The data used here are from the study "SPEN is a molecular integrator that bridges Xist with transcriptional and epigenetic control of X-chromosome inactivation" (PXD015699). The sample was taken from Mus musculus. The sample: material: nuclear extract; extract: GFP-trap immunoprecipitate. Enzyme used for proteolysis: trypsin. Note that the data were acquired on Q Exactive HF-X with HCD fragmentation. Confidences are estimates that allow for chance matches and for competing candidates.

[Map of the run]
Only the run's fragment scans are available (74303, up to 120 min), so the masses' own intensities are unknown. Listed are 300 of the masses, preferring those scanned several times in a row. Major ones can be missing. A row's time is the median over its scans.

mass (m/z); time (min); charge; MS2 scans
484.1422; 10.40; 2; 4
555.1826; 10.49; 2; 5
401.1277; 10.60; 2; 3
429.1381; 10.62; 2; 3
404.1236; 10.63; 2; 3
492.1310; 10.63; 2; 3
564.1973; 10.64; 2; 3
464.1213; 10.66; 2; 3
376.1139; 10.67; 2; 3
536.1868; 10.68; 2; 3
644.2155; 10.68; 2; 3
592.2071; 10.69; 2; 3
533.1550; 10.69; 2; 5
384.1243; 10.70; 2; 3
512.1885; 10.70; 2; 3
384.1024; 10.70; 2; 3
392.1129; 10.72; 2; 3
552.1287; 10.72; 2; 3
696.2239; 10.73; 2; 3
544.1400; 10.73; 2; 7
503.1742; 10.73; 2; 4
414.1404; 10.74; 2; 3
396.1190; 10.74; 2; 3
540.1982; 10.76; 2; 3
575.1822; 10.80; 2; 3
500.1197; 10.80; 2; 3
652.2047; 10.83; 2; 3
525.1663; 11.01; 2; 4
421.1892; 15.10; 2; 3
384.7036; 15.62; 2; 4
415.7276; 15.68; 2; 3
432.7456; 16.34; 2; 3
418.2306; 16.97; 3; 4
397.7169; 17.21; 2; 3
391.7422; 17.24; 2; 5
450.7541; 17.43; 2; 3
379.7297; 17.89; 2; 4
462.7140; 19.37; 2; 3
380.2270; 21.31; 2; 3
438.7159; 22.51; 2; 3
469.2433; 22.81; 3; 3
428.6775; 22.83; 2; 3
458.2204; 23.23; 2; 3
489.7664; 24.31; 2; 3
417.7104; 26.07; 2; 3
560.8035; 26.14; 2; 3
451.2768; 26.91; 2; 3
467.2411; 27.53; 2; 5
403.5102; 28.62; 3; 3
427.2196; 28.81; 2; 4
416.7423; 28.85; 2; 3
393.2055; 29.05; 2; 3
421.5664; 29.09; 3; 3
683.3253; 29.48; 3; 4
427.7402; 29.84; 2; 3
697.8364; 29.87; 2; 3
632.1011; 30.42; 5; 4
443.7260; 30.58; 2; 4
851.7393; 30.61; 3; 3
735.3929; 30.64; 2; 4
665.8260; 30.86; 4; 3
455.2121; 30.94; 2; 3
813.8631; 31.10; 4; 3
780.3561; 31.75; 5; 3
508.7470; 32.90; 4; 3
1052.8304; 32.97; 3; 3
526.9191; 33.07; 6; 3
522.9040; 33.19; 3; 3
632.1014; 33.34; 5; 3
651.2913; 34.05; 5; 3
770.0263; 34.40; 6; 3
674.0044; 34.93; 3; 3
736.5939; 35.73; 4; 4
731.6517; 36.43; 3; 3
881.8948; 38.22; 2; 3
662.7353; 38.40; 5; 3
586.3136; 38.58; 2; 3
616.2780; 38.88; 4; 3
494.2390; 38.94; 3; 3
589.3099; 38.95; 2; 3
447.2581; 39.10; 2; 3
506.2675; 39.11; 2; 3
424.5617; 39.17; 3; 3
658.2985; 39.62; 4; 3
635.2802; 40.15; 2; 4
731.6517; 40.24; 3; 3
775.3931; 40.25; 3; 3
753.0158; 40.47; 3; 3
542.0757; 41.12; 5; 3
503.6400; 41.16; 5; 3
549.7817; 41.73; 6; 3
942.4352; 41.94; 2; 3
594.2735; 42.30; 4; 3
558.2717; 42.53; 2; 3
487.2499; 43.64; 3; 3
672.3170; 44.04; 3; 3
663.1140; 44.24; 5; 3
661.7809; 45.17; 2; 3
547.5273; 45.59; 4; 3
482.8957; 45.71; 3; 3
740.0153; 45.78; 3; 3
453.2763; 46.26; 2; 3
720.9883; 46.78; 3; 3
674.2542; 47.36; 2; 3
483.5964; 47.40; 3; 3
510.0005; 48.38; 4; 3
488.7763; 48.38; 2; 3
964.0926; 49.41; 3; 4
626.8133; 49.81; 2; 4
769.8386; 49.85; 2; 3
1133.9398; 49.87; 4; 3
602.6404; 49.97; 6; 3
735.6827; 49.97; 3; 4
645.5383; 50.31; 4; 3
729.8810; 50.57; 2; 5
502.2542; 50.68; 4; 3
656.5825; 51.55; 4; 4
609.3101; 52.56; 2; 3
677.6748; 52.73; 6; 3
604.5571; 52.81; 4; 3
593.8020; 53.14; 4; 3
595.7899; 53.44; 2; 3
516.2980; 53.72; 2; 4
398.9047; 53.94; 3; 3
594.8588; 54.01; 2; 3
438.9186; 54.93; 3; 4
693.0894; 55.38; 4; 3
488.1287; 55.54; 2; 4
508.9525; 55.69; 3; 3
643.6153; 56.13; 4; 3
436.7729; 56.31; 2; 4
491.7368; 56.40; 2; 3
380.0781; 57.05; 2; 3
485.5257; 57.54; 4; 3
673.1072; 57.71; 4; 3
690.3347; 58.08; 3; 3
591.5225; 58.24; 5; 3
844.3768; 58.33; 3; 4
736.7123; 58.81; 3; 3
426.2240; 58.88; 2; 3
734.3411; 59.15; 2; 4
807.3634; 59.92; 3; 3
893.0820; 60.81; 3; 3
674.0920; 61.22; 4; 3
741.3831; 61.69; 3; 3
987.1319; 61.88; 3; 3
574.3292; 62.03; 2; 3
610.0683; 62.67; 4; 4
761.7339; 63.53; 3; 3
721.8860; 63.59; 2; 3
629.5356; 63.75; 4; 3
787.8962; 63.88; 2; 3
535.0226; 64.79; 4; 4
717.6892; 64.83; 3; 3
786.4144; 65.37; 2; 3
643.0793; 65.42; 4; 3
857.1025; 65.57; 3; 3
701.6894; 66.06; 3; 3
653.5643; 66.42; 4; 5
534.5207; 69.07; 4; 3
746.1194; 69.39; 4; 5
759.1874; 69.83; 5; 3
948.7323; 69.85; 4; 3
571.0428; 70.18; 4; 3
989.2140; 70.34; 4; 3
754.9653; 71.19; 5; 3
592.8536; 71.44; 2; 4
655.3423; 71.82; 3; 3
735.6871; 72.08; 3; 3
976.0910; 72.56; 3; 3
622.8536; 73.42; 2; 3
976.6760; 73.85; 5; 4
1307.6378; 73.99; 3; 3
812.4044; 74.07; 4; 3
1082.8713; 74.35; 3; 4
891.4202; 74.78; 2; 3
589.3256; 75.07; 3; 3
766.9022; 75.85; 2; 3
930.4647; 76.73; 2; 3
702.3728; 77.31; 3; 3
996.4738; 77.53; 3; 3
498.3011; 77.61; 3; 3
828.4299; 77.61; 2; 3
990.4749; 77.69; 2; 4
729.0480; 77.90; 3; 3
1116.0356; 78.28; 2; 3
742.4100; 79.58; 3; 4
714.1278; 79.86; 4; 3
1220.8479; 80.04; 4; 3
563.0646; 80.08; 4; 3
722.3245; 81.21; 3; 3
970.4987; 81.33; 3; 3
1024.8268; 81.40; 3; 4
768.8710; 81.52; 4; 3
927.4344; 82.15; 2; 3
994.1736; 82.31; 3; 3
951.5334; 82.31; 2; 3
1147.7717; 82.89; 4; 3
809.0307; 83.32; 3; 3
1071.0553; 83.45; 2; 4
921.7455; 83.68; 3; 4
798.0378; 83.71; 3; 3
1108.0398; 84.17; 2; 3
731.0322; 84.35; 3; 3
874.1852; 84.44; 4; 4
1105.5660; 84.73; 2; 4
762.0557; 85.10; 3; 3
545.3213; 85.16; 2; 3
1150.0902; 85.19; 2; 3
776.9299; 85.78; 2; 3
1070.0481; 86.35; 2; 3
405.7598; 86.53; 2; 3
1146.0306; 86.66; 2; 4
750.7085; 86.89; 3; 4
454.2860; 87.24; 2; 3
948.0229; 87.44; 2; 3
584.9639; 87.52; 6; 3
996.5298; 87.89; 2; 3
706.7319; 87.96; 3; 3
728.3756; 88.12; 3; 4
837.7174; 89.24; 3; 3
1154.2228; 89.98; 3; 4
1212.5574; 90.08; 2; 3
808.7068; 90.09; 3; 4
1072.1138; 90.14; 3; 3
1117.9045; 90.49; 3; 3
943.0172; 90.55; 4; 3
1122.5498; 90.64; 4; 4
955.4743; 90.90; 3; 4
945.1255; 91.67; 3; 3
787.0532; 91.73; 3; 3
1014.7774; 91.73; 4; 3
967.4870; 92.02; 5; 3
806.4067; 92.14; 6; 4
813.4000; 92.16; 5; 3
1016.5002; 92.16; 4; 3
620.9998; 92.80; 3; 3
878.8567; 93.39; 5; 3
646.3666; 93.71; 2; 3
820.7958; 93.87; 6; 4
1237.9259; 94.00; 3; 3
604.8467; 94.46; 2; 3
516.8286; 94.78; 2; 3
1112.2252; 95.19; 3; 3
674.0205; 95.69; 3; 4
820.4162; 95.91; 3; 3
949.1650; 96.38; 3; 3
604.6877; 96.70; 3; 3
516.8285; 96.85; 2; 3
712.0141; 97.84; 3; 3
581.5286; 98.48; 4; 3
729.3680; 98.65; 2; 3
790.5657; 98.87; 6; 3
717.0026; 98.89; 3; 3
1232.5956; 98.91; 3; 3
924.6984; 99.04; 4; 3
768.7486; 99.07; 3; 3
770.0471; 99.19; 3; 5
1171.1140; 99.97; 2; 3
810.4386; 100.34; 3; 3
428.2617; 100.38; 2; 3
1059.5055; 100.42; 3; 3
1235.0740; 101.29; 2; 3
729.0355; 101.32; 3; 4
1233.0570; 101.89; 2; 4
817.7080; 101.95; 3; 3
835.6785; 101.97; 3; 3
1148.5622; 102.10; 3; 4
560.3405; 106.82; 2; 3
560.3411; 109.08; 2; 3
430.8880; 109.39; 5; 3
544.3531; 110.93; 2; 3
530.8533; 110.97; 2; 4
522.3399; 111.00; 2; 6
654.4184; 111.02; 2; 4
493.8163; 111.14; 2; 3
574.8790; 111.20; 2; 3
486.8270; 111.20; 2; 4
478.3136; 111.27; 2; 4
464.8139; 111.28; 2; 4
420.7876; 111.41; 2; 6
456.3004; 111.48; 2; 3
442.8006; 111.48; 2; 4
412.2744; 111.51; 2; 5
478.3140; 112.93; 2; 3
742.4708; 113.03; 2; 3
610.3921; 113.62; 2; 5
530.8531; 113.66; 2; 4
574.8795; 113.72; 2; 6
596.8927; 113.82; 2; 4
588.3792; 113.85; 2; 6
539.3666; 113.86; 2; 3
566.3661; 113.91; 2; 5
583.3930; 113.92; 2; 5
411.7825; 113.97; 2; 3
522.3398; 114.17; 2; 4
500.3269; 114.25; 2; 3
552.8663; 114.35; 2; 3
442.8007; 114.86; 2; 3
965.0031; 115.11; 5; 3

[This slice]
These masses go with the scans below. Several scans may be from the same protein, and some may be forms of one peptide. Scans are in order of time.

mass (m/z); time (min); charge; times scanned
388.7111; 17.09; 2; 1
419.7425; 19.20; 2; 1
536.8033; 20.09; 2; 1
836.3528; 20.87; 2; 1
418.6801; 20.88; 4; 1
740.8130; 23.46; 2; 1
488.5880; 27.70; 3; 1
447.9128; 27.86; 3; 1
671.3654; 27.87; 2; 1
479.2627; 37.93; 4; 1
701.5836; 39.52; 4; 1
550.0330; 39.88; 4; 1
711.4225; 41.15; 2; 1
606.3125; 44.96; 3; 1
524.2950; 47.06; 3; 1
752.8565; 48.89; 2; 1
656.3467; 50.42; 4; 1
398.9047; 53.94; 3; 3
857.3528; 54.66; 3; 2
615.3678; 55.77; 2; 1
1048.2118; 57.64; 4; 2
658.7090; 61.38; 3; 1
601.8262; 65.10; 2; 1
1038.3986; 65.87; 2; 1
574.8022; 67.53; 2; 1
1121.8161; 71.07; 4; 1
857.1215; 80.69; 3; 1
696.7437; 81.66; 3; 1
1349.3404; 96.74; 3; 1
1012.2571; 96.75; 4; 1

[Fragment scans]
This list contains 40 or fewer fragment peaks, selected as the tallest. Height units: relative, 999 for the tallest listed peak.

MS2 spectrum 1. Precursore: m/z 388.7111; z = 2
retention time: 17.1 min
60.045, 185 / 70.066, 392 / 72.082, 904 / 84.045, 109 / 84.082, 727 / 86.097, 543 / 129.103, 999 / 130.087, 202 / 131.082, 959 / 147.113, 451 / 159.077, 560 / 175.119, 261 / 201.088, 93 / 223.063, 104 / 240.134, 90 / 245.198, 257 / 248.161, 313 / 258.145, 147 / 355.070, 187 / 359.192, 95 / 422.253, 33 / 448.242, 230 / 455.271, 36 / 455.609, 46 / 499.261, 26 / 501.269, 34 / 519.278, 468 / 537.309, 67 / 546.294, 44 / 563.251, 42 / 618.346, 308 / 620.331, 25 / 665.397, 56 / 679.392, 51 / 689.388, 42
Likeliest peptide: SAVAAETK (prob. 0.99)
Source protein: RE1-silencing transcription factor (Rest, Q8VIG1)
Annotated peaks:
- a(1), 60.045
- imm. V, 72.082
- imm. E-H2O, 84.045
- imm. K-NH3, 84.082
- y(1)-H2O, 129.103
- y(1)-NH3, 130.087
- a(2), 131.082
- y(1), 147.113
- b(2), 159.077
- AE internal, 201.088
- b(3)-H2O, 240.134
- y(2), 248.161
- b(3), 258.145
- y(3)-H2O, 359.192
- y(4), 448.242
- y(5)-H2O, 501.269
- y(5), 519.278
- y(6), 618.346
- y(7), 689.388

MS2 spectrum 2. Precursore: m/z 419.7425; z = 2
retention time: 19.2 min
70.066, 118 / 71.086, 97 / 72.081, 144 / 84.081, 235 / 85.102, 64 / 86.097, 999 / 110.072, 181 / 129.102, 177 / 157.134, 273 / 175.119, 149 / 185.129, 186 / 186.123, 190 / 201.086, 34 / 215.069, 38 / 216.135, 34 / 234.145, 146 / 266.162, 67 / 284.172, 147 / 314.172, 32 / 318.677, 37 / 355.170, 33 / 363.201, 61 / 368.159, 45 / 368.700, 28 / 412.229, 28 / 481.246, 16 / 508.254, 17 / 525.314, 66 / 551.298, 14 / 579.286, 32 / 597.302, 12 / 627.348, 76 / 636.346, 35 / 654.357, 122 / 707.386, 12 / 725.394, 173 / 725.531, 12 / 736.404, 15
Likeliest peptide: IAELQHK (prob. 0.99)
Source protein: Nucleoprotein TPR (Tpr, F6ZDS4)
Annotated peaks:
- imm. K-NH3, 84.081
- imm. L/I, 86.097
- imm. H, 110.072
- y(1)-H2O, 129.102
- a(2), 157.134
- b(2), 185.129
- AE internal, 201.086
- y(2)-H2O, 266.162
- y(2), 284.172
- b(3), 314.172
- y(5)-H2O^2, 318.677
- y(6)^2, 363.201
- y(3), 412.229
- ELQH internal, 508.254
- y(4), 525.314
- y(5)-H2O, 636.346
- y(5), 654.357
- y(6)-H2O, 707.386
- y(6), 725.394

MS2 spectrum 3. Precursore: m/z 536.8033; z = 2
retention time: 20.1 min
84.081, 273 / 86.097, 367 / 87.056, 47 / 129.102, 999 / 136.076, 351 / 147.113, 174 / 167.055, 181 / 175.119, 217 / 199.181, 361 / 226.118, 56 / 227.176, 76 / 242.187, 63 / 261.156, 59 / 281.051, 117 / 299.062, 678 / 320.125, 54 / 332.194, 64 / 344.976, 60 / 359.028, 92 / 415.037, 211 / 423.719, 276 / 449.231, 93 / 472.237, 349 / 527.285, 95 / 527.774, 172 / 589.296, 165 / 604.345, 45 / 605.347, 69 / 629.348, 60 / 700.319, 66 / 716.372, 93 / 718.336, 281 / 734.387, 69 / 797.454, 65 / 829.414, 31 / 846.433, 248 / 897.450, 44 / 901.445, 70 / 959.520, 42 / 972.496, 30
Likeliest peptide: LLKEAGEANK (prob. 0.99)
Source protein: Nucleoprotein TPR (Tpr, F6ZDS4)
Annotated peaks:
- imm. K-NH3, 84.081
- imm. L/I, 86.097
- imm. N, 87.056
- y(1)-H2O, 129.102
- y(1), 147.113
- a(2), 199.181
- b(2), 227.176
- y(2), 261.156
- y(3), 332.194
- y(8)^2, 423.719
- y(6), 589.296
- y(7)-H2O, 700.319
- y(7), 718.336
- y(8)-NH3, 829.414
- y(8), 846.433
- y(9), 959.520

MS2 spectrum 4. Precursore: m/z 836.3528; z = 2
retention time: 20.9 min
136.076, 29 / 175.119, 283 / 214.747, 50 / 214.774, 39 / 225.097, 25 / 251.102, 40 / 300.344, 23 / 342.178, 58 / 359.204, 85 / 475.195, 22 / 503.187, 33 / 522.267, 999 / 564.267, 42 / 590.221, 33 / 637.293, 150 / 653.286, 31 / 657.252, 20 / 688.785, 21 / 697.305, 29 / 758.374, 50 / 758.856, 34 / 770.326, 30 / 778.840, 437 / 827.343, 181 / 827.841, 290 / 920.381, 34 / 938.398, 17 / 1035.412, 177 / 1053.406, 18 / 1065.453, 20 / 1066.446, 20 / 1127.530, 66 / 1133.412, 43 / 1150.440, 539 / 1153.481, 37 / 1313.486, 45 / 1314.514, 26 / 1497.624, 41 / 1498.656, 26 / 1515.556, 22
Likeliest peptide: DYSHSSSRDDYPSR (prob. 0.99)
Source protein: RNA binding motif protein, X-linked-like-1 (Rbmxl1, Q91VM5)
Annotated peaks:
- imm. Y, 136.076
- y(1), 175.119
- SH internal, 225.097
- a(2), 251.102
- y(3)-NH3, 342.178
- y(3), 359.204
- a(4), 475.195
- b(4), 503.187
- y(4), 522.267
- b(5), 590.221
- y(5), 637.293
- b(11)^2, 657.252
- y(12)^2, 697.305
- y(13)-NH3^2, 770.326
- y(13)^2, 778.840
- prec-H2O^2, 827.343
- prec-NH3^2, 827.841
- b(8), 920.381
- b(9), 1035.412
- y(9)-NH3, 1065.453
- b(10)-NH3, 1133.412
- b(10), 1150.440

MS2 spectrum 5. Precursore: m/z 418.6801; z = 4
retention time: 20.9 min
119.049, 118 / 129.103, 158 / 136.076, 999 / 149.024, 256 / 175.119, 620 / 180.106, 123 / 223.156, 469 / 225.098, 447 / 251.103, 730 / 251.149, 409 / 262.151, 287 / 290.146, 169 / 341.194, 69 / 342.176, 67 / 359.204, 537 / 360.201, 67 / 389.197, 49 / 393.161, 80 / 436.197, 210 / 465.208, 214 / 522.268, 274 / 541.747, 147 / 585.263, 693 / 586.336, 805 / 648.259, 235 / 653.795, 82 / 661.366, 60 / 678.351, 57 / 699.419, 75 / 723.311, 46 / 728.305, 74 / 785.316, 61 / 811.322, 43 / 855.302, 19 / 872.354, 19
The same neutral mass as scan 4, at another charge and at about the same time. The peaks in common include that scan's y(1), y(3) and y(4).
Likeliest peptide: DYSHSSSRDDYPSR (prob. 0.99)
Source protein: RNA binding motif protein, X-linked-like-1 (Rbmxl1, Q91VM5)
Annotated peaks:
- imm. Y, 136.076
- y(1), 175.119
- y(3)^2, 180.106
- SH internal, 225.098
- a(2), 251.103
- y(2), 262.151
- y(3)-H2O, 341.194
- y(3)-NH3, 342.176
- y(3), 359.204
- y(11)^3, 436.197
- y(12)^3, 465.208
- y(4), 522.268
- y(9)^2, 541.747
- y(10)^2, 585.263
- y(11)^2, 653.795

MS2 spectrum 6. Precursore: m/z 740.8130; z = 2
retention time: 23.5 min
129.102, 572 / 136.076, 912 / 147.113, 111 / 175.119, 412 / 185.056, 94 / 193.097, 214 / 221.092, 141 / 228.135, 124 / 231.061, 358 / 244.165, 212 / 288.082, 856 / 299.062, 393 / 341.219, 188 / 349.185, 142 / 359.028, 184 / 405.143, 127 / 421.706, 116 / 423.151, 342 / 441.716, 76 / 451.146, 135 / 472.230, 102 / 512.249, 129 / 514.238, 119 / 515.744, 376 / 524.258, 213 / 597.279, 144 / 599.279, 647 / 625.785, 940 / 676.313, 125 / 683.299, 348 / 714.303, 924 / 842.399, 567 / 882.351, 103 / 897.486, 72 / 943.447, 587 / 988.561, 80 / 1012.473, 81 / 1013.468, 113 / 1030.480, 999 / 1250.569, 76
Likeliest peptide: DDGYSTKDSYSSR (prob. 0.99)
Source protein: RNA binding motif protein, X-linked-like-1 (Rbmxl1, Q91VM5) (or a close relative)
Annotated peaks:
- imm. Y, 136.076
- y(1), 175.119
- GY-CO internal, 193.097
- GY internal, 221.092
- b(2), 231.061
- b(3), 288.082
- y(3), 349.185
- y(7)^2, 421.706
- a(4), 423.151
- b(4), 451.146
- y(8)^2, 472.230
- y(4), 512.249
- y(9)^2, 515.744
- y(10)^2, 597.279
- y(5), 599.279
- y(11)^2, 625.785
- y(12)^2, 683.299
- y(6), 714.303
- y(7), 842.399
- b(8), 882.351
- y(8), 943.447
- y(9)-H2O, 1012.473
- y(9), 1030.480
- y(11), 1250.569

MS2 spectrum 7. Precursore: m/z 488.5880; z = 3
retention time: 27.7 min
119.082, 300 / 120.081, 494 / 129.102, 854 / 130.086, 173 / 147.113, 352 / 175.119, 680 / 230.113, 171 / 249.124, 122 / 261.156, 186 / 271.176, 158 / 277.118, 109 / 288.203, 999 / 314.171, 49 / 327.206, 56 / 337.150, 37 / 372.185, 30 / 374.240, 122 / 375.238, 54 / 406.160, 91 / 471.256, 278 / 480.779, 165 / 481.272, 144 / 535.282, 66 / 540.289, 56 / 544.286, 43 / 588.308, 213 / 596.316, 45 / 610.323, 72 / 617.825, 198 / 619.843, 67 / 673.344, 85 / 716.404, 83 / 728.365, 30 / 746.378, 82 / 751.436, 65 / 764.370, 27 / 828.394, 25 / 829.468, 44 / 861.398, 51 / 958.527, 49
Likeliest peptide: TQFEELKAQQNK (prob. 0.99)
Source protein: Nucleoprotein TPR (Tpr, F6ZDS4)
Annotated peaks:
- imm. F, 120.081
- y(1)-H2O, 129.102
- y(1)-NH3, 130.086
- y(1), 147.113
- b(2), 230.113
- y(2), 261.156
- y(3)-NH3, 372.185
- FEE internal, 406.160
- y(8)-NH3^2, 471.256
- y(9)-H2O^2, 535.282
- y(9)^2, 544.286
- y(5), 588.308
- y(10)^2, 617.825
- y(11)-NH3^2, 673.344
- y(6), 716.404
- y(8), 958.527

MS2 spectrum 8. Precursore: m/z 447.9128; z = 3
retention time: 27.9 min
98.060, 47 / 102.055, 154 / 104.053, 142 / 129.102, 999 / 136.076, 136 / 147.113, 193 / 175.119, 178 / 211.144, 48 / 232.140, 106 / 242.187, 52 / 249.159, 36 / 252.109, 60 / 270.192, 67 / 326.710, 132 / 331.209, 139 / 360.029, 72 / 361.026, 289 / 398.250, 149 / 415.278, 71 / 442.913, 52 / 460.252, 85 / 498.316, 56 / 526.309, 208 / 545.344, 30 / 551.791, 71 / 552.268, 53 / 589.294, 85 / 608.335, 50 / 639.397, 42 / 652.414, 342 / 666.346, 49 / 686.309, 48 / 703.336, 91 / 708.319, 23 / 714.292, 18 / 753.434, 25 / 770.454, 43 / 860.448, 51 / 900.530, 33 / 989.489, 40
Likeliest peptide: RIQQLNEEVGR (prob. 0.99)
Source protein: Nucleoprotein TPR (Tpr, F6ZDS4)
Annotated peaks:
- imm. E, 102.055
- y(1), 175.119
- y(2), 232.140
- b(2), 270.192
- y(3), 331.209
- b(3), 398.250
- y(4), 460.252
- a(4), 498.316
- b(4), 526.309
- y(5), 589.294
- b(5), 639.397
- y(6)-NH3, 686.309
- y(6), 703.336
- b(6), 753.434

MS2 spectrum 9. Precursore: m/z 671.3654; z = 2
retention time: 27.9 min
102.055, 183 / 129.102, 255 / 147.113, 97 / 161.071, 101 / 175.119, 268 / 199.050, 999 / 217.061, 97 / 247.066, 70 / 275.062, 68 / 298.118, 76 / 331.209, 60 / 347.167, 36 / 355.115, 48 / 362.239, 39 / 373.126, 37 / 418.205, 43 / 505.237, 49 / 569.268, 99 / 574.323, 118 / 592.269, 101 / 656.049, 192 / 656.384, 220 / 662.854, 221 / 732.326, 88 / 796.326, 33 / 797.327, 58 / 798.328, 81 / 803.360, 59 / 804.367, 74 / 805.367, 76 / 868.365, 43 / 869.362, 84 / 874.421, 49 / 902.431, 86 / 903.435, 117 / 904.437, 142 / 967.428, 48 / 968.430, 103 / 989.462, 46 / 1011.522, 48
Likeliest peptide: RIQQLNEEVGR (prob. 0.60)
Source protein: Nucleoprotein TPR (Tpr, F6ZDS4), if the peptide is right
Annotated peaks:
- imm. E, 102.055
- y(1), 175.119
- y(3), 331.209
- prec-NH3^2, 662.854
- b(8), 1011.522

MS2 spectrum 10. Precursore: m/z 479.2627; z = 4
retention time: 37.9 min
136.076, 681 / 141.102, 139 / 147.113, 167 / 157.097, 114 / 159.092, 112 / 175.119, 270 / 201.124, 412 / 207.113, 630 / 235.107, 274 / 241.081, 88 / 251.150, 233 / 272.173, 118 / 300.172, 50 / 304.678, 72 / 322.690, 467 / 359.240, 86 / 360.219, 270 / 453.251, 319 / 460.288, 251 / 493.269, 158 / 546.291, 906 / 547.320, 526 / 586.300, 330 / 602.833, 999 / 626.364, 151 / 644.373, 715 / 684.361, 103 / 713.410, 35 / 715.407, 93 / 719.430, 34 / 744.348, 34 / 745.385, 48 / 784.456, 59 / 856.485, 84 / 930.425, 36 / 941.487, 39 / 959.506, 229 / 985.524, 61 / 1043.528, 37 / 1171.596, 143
Likeliest peptide: KIRLESEEEGVPSTAIR (prob. 0.99)
Source protein: Cyclin-dependent kinase 1 (Cdk1, P11440)
Annotated peaks:
- y(1), 175.119
- y(6)^2, 322.690
- y(3), 359.240
- y(4), 460.288
- b(8)^2, 493.269
- y(5), 547.320
- b(10)^2, 586.300
- y(6)-H2O, 626.364
- y(6), 644.373
- b(12)^2, 684.361
- b(7), 856.485
- b(8), 985.524
- b(10), 1171.596

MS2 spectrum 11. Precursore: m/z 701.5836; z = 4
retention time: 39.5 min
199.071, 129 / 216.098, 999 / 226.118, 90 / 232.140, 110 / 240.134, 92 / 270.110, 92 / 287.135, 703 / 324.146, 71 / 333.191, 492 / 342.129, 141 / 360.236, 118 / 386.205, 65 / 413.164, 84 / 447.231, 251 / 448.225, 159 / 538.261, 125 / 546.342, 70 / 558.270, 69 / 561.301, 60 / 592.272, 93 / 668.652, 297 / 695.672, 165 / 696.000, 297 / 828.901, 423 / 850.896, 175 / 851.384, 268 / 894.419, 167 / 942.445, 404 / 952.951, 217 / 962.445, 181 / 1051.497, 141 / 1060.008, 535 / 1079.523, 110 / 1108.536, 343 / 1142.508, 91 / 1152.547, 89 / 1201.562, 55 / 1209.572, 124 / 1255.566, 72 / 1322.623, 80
Likeliest peptide: SQAVDSPPVSVNHYSANSHQHIDWK (prob. 0.90)
Source protein: Rho GTPase-activating protein 21 (Arhgap21, Q6DFV3)
Annotated peaks:
- b(2)-NH3, 199.071
- b(2), 216.098
- b(3)-NH3, 270.110
- b(3), 287.135
- y(2), 333.191
- b(4), 386.205
- y(3), 448.225
- y(4), 561.301
- y(16)-H2O^2, 952.951
- y(18)-NH3^2, 1051.497
- y(18)^2, 1060.008
- y(19)^2, 1108.536
- y(21)^2, 1209.572
- y(11), 1322.623

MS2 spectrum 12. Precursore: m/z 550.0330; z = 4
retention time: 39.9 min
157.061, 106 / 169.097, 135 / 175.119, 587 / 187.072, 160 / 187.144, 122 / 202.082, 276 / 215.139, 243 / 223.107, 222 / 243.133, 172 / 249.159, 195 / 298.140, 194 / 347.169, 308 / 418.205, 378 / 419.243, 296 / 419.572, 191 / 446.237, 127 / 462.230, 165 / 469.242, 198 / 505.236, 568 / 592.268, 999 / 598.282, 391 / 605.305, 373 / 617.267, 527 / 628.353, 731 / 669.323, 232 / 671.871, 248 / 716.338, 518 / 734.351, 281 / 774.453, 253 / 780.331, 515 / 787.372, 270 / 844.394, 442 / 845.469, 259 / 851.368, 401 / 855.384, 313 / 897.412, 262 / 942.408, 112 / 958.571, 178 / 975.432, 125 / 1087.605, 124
Likeliest peptide: KGGPEEAGESPAELAALKESAR (prob. 0.99)
Source protein: RE1-silencing transcription factor (Rest, Q8VIG1)
Annotated peaks:
- b(2)-NH3, 169.097
- y(1), 175.119
- y(4)-NH3^2, 223.107
- PAE internal, 298.140
- y(12)^3, 419.243
- y(4), 462.230
- b(5), 469.242
- b(6), 598.282
- y(12)^2, 628.353
- b(7), 669.323
- y(13)^2, 671.871
- y(7), 774.453
- b(9), 855.384
- b(10), 942.408
- y(9), 958.571
- y(10), 1087.605

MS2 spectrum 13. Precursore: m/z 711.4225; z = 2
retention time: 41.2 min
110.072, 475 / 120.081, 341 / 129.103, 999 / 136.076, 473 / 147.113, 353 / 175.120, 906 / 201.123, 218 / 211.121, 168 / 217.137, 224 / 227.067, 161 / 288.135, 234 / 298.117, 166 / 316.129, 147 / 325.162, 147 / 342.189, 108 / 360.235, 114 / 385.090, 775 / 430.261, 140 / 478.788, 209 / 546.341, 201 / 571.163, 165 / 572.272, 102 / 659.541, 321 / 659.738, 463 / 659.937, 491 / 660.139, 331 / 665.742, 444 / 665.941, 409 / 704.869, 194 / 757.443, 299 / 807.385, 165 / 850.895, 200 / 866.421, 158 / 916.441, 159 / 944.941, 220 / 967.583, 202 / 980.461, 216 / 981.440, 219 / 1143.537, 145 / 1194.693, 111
Likeliest peptide: ARNLPLPPPPPPR (prob. 0.99)
Source protein: Heterogeneous nuclear ribonucleoprotein K (Hnrnpk, P61979)
Annotated peaks:
- y(1), 175.120
- b(2)-NH3, 211.121
- b(3)-NH3, 325.162
- b(3), 342.189
- b(8)^2, 430.261
- b(9)^2, 478.788
- y(7), 757.443
- y(9), 967.583
- y(11), 1194.693

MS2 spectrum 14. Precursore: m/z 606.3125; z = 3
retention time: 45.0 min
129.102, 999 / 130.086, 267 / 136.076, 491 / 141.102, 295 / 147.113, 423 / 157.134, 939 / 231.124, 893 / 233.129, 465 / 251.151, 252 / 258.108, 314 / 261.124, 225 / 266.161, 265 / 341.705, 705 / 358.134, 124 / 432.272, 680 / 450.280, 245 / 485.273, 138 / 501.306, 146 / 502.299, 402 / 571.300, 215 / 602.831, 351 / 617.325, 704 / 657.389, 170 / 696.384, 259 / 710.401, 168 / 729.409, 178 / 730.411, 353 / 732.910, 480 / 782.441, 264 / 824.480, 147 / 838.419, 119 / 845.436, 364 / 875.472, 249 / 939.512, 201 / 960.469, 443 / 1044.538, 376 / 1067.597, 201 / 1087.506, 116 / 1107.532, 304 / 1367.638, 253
Likeliest peptide: ALKHPYFDDLDNQIK (prob. 0.99)
Source protein: Cyclin-dependent kinase 1 (Cdk1, P11440)
Annotated peaks:
- y(1)-H2O, 129.102
- y(1)-NH3, 130.086
- imm. Y, 136.076
- y(1), 147.113
- a(2), 157.134
- PY-CO internal, 233.129
- PY internal, 261.124
- KH internal, 266.161
- DNQ internal, 358.134
- b(4)-H2O, 432.272
- b(4), 450.280
- y(4)-NH3, 485.273
- y(4), 502.299
- y(5), 617.325
- b(6), 710.401
- y(6), 730.411
- y(7), 845.436
- y(8), 960.469
- b(9), 1087.506
- y(9), 1107.532
- y(11), 1367.638

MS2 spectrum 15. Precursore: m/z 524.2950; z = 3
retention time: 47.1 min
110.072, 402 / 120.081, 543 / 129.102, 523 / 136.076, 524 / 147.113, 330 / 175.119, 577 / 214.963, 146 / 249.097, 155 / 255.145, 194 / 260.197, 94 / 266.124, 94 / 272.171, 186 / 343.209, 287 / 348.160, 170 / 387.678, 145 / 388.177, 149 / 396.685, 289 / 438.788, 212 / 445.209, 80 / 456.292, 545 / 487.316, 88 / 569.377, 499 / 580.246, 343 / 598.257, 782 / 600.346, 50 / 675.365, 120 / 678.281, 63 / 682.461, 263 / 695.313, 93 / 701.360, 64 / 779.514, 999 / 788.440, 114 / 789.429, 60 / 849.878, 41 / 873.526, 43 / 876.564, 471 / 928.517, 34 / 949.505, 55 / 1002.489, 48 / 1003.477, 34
Likeliest peptide: QHSSTGPPPLLLAPR (prob. 0.99)
Source protein: Transcriptional repressor p66 alpha (Gatad2a, Q8CHY6)
Annotated peaks:
- imm. H, 110.072
- y(1), 175.119
- b(2)-NH3, 249.097
- y(2)-NH3, 255.145
- b(2), 266.124
- y(2), 272.171
- y(3), 343.209
- b(7)^2, 348.160
- b(8)-H2O^2, 387.678
- b(8)^2, 396.685
- y(8)^2, 438.788
- b(9)^2, 445.209
- y(4), 456.292
- y(9)^2, 487.316
- y(5), 569.377
- b(6)-H2O, 580.246
- b(6), 598.257
- b(7)-NH3, 678.281
- y(6), 682.461
- b(7), 695.313
- y(7), 779.514
- y(8), 876.564

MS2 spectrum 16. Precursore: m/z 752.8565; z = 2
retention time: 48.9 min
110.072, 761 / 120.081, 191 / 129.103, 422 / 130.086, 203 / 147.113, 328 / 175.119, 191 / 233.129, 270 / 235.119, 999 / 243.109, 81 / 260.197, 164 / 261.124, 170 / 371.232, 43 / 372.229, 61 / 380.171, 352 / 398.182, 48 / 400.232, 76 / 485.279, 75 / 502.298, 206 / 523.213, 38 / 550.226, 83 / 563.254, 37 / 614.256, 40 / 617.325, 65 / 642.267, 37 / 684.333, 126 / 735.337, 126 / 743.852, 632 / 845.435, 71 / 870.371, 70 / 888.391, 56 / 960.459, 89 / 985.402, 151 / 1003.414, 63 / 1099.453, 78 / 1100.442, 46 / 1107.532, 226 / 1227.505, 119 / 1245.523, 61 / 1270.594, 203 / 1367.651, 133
Against scan 14, the neutral mass is about 312.22 Da lighter. Shared peaks include that scan's y(1), y(4), y(5), y(7), y(8), y(9) and y(11). Shifted by that mass: that scan's b(6) to 398.182 (b(3) here).
Likeliest peptide: HPYFDDLDNQIK (prob. 0.99)
Source protein: Cyclin-dependent kinase 1 (Cdk1, P11440)
Annotated peaks:
- imm. H, 110.072
- imm. F, 120.081
- y(1)-H2O, 129.103
- y(1)-NH3, 130.086
- y(1), 147.113
- PY-CO internal, 233.129
- b(2), 235.119
- NQ internal, 243.109
- y(2), 260.197
- PY internal, 261.124
- y(3)-NH3, 371.232
- b(3)-H2O, 380.171
- b(3), 398.182
- y(4), 502.298
- b(9)-H2O^2, 550.226
- b(10)-H2O^2, 614.256
- y(5), 617.325
- b(5)-H2O, 642.267
- y(11)^2, 684.333
- prec-H2O^2, 743.852
- y(7), 845.435
- b(7)-H2O, 870.371
- b(7), 888.391
- y(8), 960.459
- b(8)-H2O, 985.402
- b(8), 1003.414
- b(9)-H2O, 1099.453
- b(9)-NH3, 1100.442
- y(9), 1107.532
- b(10)-H2O, 1227.505
- b(10), 1245.523
- y(10), 1270.594
- y(11), 1367.651

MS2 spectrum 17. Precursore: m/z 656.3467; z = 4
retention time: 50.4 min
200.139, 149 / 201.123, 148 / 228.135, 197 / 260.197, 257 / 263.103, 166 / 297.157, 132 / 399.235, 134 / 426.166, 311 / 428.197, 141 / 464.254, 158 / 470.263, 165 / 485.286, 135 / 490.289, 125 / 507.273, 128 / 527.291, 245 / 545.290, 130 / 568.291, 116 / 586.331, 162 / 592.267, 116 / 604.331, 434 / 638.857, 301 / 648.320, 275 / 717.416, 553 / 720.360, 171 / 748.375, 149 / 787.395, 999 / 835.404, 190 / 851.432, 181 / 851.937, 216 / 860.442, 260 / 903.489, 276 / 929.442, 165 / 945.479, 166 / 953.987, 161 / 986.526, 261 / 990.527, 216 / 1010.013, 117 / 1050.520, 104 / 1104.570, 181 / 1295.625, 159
Likeliest peptide: RLEQEKELLHNQNSWLNTELK (prob. 0.99)
Source protein: Nucleoprotein TPR (Tpr, F6ZDS4)
Annotated peaks:
- LN-CO internal, 200.139
- LN internal, 228.135
- y(2), 260.197
- b(3), 399.235
- b(11)^3, 464.254
- y(4), 490.289
- b(4), 527.291
- y(5), 604.331
- b(10)^2, 638.857
- y(6), 717.416
- b(14)-H2O^2, 851.432
- b(14)-NH3^2, 851.937
- b(14)^2, 860.442
- y(7), 903.489
- y(8), 990.527
- y(9), 1104.570

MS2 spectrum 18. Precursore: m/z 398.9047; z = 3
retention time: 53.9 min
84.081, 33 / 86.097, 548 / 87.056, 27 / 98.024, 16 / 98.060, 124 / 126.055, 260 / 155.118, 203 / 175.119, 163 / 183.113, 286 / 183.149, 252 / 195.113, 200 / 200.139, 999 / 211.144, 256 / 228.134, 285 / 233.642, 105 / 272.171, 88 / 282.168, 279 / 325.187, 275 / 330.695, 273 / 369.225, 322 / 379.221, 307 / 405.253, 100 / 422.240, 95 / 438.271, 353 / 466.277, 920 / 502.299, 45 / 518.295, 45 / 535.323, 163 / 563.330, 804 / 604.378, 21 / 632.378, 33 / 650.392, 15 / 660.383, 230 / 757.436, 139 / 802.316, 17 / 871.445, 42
Likeliest peptide: NLPLPPPPPPR (prob. 0.99)
Source protein: Heterogeneous nuclear ribonucleoprotein K (Hnrnpk, P61979)
Annotated peaks:
- imm. L/I, 86.097
- a(1), 87.056
- y(1), 175.119
- LP-CO internal, 183.149
- PP internal, 195.113
- a(2), 200.139
- LP internal, 211.144
- b(2), 228.134
- y(4)^2, 233.642
- y(2), 272.171
- y(5)^2, 282.168
- b(3), 325.187
- y(6)^2, 330.695
- y(3), 369.225
- y(7)^2, 379.221
- b(4), 438.271
- y(4), 466.277
- PLPPP internal, 502.299
- b(5)-NH3, 518.295
- b(5), 535.323
- y(5), 563.330
- a(6), 604.378
- b(6), 632.378
- y(6), 660.383
- y(7), 757.436

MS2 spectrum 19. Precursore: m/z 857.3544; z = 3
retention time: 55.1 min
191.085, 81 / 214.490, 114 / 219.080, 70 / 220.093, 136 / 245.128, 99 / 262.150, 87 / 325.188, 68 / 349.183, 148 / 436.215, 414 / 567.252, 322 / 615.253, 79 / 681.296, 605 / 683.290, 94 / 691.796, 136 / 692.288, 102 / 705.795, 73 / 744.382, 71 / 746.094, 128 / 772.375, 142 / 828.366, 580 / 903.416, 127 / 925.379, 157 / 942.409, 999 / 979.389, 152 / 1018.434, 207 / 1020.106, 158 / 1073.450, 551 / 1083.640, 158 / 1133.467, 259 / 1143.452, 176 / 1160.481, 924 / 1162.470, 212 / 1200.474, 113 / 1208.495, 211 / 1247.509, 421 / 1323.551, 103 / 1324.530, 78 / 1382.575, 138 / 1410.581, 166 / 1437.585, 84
Likeliest peptide: GPPSRGGYMDDGGYSMNFNMSSSR (prob. 0.99)
Source protein: RNA binding motif protein, X-linked-like-1 (Rbmxl1, Q91VM5)
Annotated peaks:
- SM-CO internal, 191.085
- SM internal, 219.080
- y(2)-NH3, 245.128
- y(2), 262.150
- y(3), 349.183
- y(4), 436.215
- y(5), 567.252
- b(13)-H2O^2, 615.253
- y(6), 681.296
- b(14)^2, 705.795
- a(8), 744.382
- b(8), 772.375
- y(7), 828.366
- b(9), 903.416
- y(8)-NH3, 925.379
- y(8), 942.409
- b(10), 1018.434
- y(9), 1073.450
- b(11), 1133.467
- y(10)-NH3, 1143.452
- y(10), 1160.481
- y(22)^2, 1208.495
- b(13), 1247.509
- y(11), 1323.551
- a(14), 1382.575
- b(14), 1410.581
- y(13), 1437.585

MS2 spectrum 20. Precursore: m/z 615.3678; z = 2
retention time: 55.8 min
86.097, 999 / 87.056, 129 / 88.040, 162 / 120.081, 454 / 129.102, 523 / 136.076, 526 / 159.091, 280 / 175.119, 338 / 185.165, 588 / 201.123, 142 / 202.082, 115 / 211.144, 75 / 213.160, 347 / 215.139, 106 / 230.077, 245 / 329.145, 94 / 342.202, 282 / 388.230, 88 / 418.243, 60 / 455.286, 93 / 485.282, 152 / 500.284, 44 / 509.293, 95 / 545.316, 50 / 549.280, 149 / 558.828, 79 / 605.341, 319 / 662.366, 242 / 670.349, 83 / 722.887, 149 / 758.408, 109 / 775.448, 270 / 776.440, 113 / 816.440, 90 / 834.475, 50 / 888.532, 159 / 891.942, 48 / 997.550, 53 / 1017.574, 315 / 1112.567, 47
Likeliest peptide: IVEILLMKDR (prob. 0.99)
Source protein: RNA binding motif protein, X-linked-like-1 (Rbmxl1, Q91VM5)
Annotated peaks:
- imm. L/I, 86.097
- imm. D, 88.040
- y(1), 175.119
- a(2), 185.165
- b(2), 213.160
- b(3), 342.202
- y(6)^2, 388.230
- y(3), 418.243
- b(4), 455.286
- y(8)-H2O^2, 500.284
- y(8)^2, 509.293
- y(4), 549.280
- y(9)^2, 558.828
- y(5), 662.366
- y(6), 775.448
- y(7), 888.532
- y(8), 1017.574

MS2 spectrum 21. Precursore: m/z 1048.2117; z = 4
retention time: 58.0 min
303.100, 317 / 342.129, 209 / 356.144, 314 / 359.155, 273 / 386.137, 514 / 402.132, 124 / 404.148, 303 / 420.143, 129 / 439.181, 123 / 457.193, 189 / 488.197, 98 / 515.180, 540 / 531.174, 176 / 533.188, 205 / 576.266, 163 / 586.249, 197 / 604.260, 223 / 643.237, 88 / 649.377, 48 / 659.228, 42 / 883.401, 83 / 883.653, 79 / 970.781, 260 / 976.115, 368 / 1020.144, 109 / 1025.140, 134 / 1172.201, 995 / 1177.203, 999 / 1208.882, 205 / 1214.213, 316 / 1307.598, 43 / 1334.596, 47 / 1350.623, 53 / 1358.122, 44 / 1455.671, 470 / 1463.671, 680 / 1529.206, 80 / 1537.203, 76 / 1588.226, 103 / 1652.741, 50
Likeliest peptide: (+42.01)-METEQPEETFPNTETNGEFGKRPAEDM(+15.99)EEEQAFKR (prob. 0.90)
Source protein: Heterogeneous nuclear ribonucleoprotein K (Hnrnpk, P61979)
Annotated peaks:
- b(2), 303.100
- PEE internal, 356.144
- TEQ internal, 359.155
- b(3)-H2O, 386.137
- b(3), 404.148
- PEET internal, 457.193
- ETEQ internal, 488.197
- b(4)-H2O, 515.180
- b(4), 533.188
- PEETF internal, 604.260
- b(5)-H2O, 643.237
- y(5), 649.377
- y(25)^3, 976.115
- y(26)^3, 1025.140
- y(30)^3, 1177.203
- y(22)^2, 1307.598
- y(23)^2, 1358.122
- y(25)^2, 1463.671
- y(26)^2, 1537.203

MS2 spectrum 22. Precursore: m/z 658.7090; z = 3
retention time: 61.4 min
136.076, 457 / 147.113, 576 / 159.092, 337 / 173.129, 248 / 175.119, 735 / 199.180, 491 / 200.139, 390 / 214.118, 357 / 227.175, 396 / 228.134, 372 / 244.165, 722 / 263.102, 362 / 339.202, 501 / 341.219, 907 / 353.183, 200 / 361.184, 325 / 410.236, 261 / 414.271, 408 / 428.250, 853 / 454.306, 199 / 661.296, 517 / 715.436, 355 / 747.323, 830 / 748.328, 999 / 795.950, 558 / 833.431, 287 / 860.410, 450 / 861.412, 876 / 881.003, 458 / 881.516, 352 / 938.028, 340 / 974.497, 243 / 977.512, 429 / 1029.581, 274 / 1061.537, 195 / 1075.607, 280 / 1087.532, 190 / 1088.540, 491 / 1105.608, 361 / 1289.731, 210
Likeliest peptide: VNGLTTVALKDTSTEALLK (prob. 0.90)
Source protein: Transcriptional repressor p66 alpha (Gatad2a, Q8CHY6)
Annotated peaks:
- y(1), 147.113
- b(2), 214.118
- y(15)^2, 795.950
- y(17)^2, 881.003
- y(18)^2, 938.028
- y(9), 977.512
- y(10), 1105.608
- y(12), 1289.731
Probable second peptide in the scan: ILNLLSPSDGER [z=2] - y(1) 175.119, b(2) 227.175, b(3) 341.219, y(3) 361.184, y(7) 747.323, y(8) 860.410, y(10) 1087.532

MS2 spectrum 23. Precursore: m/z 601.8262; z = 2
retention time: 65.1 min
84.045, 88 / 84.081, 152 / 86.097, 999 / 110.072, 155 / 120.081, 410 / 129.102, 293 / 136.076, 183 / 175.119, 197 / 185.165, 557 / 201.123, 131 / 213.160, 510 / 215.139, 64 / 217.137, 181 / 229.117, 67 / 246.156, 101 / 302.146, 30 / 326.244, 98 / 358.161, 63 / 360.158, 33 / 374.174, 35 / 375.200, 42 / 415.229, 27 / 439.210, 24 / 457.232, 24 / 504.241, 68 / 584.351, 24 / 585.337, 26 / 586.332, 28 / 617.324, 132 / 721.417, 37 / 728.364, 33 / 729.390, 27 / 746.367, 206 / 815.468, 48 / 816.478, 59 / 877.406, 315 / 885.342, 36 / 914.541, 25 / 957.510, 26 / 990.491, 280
Likeliest peptide: VLLMELEEAR (prob. 0.99)
Source protein: Nucleoprotein TPR (Tpr, F6ZDS4)
Annotated peaks:
- imm. E-H2O, 84.045
- imm. L/I, 86.097
- y(1), 175.119
- a(2), 185.165
- b(2), 213.160
- y(2), 246.156
- b(3), 326.244
- LME internal, 374.174
- y(3), 375.200
- y(7)^2, 439.210
- y(4), 504.241
- b(5), 586.332
- y(5), 617.324
- y(6)-H2O, 728.364
- y(6), 746.367
- y(7), 877.406
- y(8), 990.491

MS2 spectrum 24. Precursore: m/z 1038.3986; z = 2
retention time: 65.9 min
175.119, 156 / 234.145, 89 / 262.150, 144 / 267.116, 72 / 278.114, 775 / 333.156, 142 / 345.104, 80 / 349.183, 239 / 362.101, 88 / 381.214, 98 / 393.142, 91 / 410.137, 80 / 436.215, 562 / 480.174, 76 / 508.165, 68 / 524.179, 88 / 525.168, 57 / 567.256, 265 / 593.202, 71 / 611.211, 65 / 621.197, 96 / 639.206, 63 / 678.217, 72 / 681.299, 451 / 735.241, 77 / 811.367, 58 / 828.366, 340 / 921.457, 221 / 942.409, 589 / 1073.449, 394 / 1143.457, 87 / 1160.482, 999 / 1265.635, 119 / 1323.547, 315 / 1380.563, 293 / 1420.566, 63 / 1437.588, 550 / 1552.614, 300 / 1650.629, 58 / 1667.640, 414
Compared with scan 19, this peptide measures about 494.26 Da lighter. Recurring here: scan 19's y(5), y(6), y(7), y(8), y(9), y(10), y(11) and y(13). Shifted by that mass: scan 19's b(8) to 278.114 (b(3) here), b(10) to 524.179 (b(5) here), b(11) to 639.206 (b(6) here).
Likeliest peptide: GGYMDDGGYSMNFNMSSSR (prob. 0.99)
Source protein: RNA binding motif protein, X-linked-like-1 (Rbmxl1, Q91VM5)
Annotated peaks:
- y(1), 175.119
- y(2), 262.150
- b(3), 278.114
- DDGG internal, 345.104
- y(3), 349.183
- MDD internal, 362.101
- DGGY internal, 393.142
- YMD internal, 410.137
- y(4), 436.215
- b(5), 524.179
- YMDD internal, 525.168
- y(5), 567.256
- a(6), 611.211
- b(6)-H2O, 621.197
- b(6), 639.206
- b(7)-H2O, 678.217
- y(6), 681.299
- b(8)-H2O, 735.241
- y(7), 828.366
- y(8), 942.409
- y(9), 1073.449
- y(10)-NH3, 1143.457
- y(10), 1160.482
- y(11), 1323.547
- y(12), 1380.563
- y(13)-NH3, 1420.566
- y(13), 1437.588
- y(14), 1552.614
- y(15)-NH3, 1650.629
- y(15), 1667.640

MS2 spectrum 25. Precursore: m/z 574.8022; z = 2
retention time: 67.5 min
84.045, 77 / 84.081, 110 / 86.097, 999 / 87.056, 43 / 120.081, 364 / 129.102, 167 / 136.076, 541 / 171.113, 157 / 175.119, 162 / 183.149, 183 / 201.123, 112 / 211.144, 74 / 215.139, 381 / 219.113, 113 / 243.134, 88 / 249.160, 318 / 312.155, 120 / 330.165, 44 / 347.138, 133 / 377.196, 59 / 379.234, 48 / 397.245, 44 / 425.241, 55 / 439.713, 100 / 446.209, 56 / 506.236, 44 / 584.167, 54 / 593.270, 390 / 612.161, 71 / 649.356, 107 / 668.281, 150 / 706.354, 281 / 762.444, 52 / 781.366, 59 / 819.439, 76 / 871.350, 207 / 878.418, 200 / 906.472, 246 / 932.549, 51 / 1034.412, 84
Likeliest peptide: ELSLLSEMAR (prob. 0.99)
Source protein: RE1-silencing transcription factor (Rest, Q8VIG1)
Annotated peaks:
- imm. E-H2O, 84.045
- imm. L/I, 86.097
- y(1), 175.119
- LS internal, 201.123
- a(2), 215.139
- b(2), 243.134
- b(3)-H2O, 312.155
- b(3), 330.165
- y(3), 377.196
- b(4)-H2O, 425.241
- y(4), 506.236
- y(5), 593.270
- y(6), 706.354
- y(7), 819.439
- y(8), 906.472

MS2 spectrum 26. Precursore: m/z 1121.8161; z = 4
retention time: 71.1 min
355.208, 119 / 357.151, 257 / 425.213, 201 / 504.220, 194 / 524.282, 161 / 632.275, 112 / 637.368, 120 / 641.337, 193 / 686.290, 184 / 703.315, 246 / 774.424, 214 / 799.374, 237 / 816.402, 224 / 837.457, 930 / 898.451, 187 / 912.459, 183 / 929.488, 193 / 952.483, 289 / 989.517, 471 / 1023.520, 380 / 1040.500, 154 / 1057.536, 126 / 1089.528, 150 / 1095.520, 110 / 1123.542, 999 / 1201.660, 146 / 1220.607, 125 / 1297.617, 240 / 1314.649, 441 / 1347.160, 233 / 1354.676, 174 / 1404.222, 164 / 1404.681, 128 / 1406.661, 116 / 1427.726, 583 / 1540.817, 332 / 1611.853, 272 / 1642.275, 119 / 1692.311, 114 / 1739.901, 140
Likeliest peptide: VLLMELEEARGNHVIRDEEVSSADISSSSEVISQHLVSYR (prob. 0.60)
Source protein: Nucleoprotein TPR (Tpr, F6ZDS4), if the peptide is right
Annotated peaks:
- y(3), 425.213
- y(4), 524.282
- y(5), 637.368
- y(6), 774.424
- b(24)^3, 898.451
- y(8), 989.517
- y(37)^4, 1040.500
- y(10), 1201.660
- b(24)^2, 1347.160
- b(30)^2, 1642.275

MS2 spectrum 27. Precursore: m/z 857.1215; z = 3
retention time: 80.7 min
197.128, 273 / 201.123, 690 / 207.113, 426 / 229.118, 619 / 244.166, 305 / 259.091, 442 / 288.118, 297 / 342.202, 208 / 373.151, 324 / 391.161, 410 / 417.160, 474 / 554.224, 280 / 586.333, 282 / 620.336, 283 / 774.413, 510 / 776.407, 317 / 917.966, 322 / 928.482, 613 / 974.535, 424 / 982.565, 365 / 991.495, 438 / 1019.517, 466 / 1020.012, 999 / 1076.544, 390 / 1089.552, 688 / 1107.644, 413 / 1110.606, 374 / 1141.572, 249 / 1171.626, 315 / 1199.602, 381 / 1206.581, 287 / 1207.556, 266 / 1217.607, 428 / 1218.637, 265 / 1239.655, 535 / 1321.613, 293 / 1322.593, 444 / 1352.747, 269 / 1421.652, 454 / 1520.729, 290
Likeliest peptide: VELLERELQELQDSLNVEREK (prob. 0.90)
Source protein: Nucleoprotein TPR (Tpr, F6ZDS4)
Annotated peaks:
- a(2), 201.123
- b(2), 229.118
- b(3), 342.202
- b(10)^2, 620.336
- y(6), 774.413
- y(8), 974.535
- b(8), 982.565
- y(9), 1089.552
- b(9), 1110.606
- y(10)-H2O, 1199.602
- y(10), 1217.607
- b(10), 1239.655
- b(11), 1352.747

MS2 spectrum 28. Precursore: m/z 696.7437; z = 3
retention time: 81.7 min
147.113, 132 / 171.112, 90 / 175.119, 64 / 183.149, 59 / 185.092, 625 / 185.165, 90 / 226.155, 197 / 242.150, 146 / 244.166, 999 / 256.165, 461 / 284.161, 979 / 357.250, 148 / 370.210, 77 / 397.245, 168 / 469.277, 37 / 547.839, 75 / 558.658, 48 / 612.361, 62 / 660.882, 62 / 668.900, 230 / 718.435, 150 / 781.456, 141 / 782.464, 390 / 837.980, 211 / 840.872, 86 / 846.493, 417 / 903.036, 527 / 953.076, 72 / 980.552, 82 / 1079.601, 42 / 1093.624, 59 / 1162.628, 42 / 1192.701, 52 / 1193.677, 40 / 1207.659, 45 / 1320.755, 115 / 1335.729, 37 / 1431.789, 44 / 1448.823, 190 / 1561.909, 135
Likeliest peptide: (+42.01)-AAVLQQVLERPELNKLPK (prob. 0.99)
Source protein: Nucleoprotein TPR (Tpr, F6ZDS4)
Annotated peaks:
- y(1), 147.113
- AV internal, 171.112
- b(2), 185.092
- y(2)-H2O, 226.155
- LQ internal, 242.150
- y(2), 244.166
- a(3), 256.165
- b(3), 284.161
- y(3), 357.250
- LQQ internal, 370.210
- b(4), 397.245
- VLQQ internal, 469.277
- y(9)^2, 547.839
- y(10)^2, 612.361
- y(11)^2, 668.900
- y(12)^2, 718.435
- y(13)^2, 782.464
- y(14)-NH3^2, 837.980
- y(14)^2, 846.493
- y(15)^2, 903.036

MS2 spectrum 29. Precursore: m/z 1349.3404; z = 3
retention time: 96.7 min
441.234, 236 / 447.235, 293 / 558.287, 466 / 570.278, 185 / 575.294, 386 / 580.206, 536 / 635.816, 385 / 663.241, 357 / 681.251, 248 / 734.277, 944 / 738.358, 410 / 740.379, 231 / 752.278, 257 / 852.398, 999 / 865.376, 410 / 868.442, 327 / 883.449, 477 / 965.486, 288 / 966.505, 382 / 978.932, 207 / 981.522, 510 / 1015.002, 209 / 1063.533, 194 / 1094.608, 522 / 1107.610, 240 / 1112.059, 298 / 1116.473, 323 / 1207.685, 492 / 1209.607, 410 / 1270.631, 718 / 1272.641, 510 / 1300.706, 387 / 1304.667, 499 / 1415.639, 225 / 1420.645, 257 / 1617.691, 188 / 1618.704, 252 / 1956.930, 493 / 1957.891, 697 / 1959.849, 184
Likeliest peptide: IIPTLEEGLQLPSPTATSQLPLESDAVEC(+47.98)LNYQHYK (prob. 0.40)
Source protein: Heterogeneous nuclear ribonucleoprotein K (Hnrnpk, P61979), if the peptide is right
Annotated peaks:
- PTLE internal, 441.234
- y(3), 447.235
- PTLEE internal, 570.278
- y(4), 575.294
- y(5), 738.358
- y(6), 852.398
- y(7), 965.486
- y(16)^2, 978.932
- b(10), 1094.608
- y(8), 1116.473
- b(11), 1207.685
- y(11), 1415.639
- y(13), 1617.691
- y(13)+i, 1618.704

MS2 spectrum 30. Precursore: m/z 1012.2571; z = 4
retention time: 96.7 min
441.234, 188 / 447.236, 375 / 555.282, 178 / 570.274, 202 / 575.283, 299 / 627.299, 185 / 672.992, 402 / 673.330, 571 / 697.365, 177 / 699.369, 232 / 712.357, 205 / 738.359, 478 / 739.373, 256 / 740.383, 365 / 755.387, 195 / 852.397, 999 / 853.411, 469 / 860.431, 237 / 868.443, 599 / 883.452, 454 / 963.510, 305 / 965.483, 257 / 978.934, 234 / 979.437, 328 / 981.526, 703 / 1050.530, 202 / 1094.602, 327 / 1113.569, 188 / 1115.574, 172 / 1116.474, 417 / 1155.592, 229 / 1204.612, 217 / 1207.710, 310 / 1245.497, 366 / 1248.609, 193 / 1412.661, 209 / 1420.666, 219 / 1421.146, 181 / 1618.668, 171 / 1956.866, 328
Likeliest peptide: IIPTLEEGLQLPSPTATSQLPLESDAVEC(+47.98)LNYQHYK (prob. 0.40)
Source protein: Heterogeneous nuclear ribonucleoprotein K (Hnrnpk, P61979), if the peptide is right
Annotated peaks:
- PTLE internal, 441.234
- y(3), 447.236
- PTLEE internal, 570.274
- y(4), 575.283
- PTLEEG internal, 627.299
- y(5), 738.359
- y(6), 852.397
- y(22)^3, 853.411
- y(7), 965.483
- y(16)^2, 978.934
- y(16)^2+i, 979.437
- b(10), 1094.602
- y(8), 1116.474
- b(11), 1207.710
- y(9), 1245.497
- y(16), 1956.866

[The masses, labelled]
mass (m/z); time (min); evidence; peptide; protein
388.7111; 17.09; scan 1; SAVAAETK; Rest
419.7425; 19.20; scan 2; IAELQHK; Tpr
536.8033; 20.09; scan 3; LLKEAGEANK; Tpr
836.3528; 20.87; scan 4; DYSHSSSRDDYPSR; Rbmxl1
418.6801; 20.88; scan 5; DYSHSSSRDDYPSR; Rbmxl1
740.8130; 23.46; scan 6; DDGYSTKDSYSSR; Rbmxl1 (or a close relative)
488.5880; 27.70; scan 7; TQFEELKAQQNK; Tpr
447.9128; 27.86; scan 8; RIQQLNEEVGR; Tpr
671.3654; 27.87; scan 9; RIQQLNEEVGR (uncertain); Tpr, if the peptide is right
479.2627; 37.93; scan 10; KIRLESEEEGVPSTAIR; Cdk1
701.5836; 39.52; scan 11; SQAVDSPPVSVNHYSANSHQHIDWK; Arhgap21
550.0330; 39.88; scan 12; KGGPEEAGESPAELAALKESAR; Rest
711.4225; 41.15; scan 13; ARNLPLPPPPPPR; Hnrnpk
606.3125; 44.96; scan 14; ALKHPYFDDLDNQIK; Cdk1
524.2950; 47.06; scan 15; QHSSTGPPPLLLAPR; Gatad2a
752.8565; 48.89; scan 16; HPYFDDLDNQIK; Cdk1
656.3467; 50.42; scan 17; RLEQEKELLHNQNSWLNTELK; Tpr
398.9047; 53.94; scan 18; NLPLPPPPPPR; Hnrnpk
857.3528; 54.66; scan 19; GPPSRGGYMDDGGYSMNFNMSSSR; Rbmxl1
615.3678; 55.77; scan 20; IVEILLMKDR; Rbmxl1
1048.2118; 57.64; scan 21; (+42.01)-METEQPEETFPNTETNGEFGKRPAEDM(+15.99)EEEQAFKR; Hnrnpk
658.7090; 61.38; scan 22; VNGLTTVALKDTSTEALLK; Gatad2a
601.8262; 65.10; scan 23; VLLMELEEAR; Tpr
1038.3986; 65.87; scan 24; GGYMDDGGYSMNFNMSSSR; Rbmxl1
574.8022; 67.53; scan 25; ELSLLSEMAR; Rest
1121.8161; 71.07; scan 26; VLLMELEEARGNHVIRDEEVSSADISSSSEVISQHLVSYR (uncertain); Tpr, if the peptide is right
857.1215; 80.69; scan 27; VELLERELQELQDSLNVEREK; Tpr
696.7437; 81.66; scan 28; (+42.01)-AAVLQQVLERPELNKLPK; Tpr
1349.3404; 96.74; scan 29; IIPTLEEGLQLPSPTATSQLPLESDAVEC(+47.98)LNYQHYK (only a guess); Hnrnpk, if the peptide is right
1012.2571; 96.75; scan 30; IIPTLEEGLQLPSPTATSQLPLESDAVEC(+47.98)LNYQHYK (only a guess); Hnrnpk, if the peptide is right

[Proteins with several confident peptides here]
- Scans 1, 12 and 25: 3 peptides of RE1-silencing transcription factor (Rest, Q8VIG1). These scans cover residues 491-498, 806-815 and 879-900 of its 1082 residues.
- Scans 2, 3, 7, 8, 17, 23, 27 and 28: 8 peptides of Nucleoprotein TPR (Tpr, F6ZDS4). These scans cover residues 76-93, 256-276, 387-396, 576-585, 650-656, 1302-1322, 1441-1451 and 1517-1528 of its 2431 residues. Scans 9 and 26 may belong here too.
- Scans 4, 5, 6, 19, 20 and 24: 5 peptides of RNA binding motif protein, X-linked-like-1 (Rbmxl1, Q91VM5). These scans cover residues 34-43, 118-141, 208-220 and 242-255 of its 388 residues. 1 of the peptides could also come from a close relative.
- Scans 10, 14 and 16: 3 peptides of Cyclin-dependent kinase 1 (Cdk1, P11440). These scans cover residues 34-50 and 281-295 of its 297 residues.
- Scans 13, 18 and 21: 3 peptides of Heterogeneous nuclear ribonucleoprotein K (Hnrnpk, P61979). These scans cover residues 1-35 and 304-316 of its 463 residues. Scans 29 and 30 may belong here too.
- Scans 15 and 22: 2 peptides of Transcriptional repressor p66 alpha (Gatad2a, Q8CHY6). These scans cover residues 113-131 and 254-268 of its 629 residues.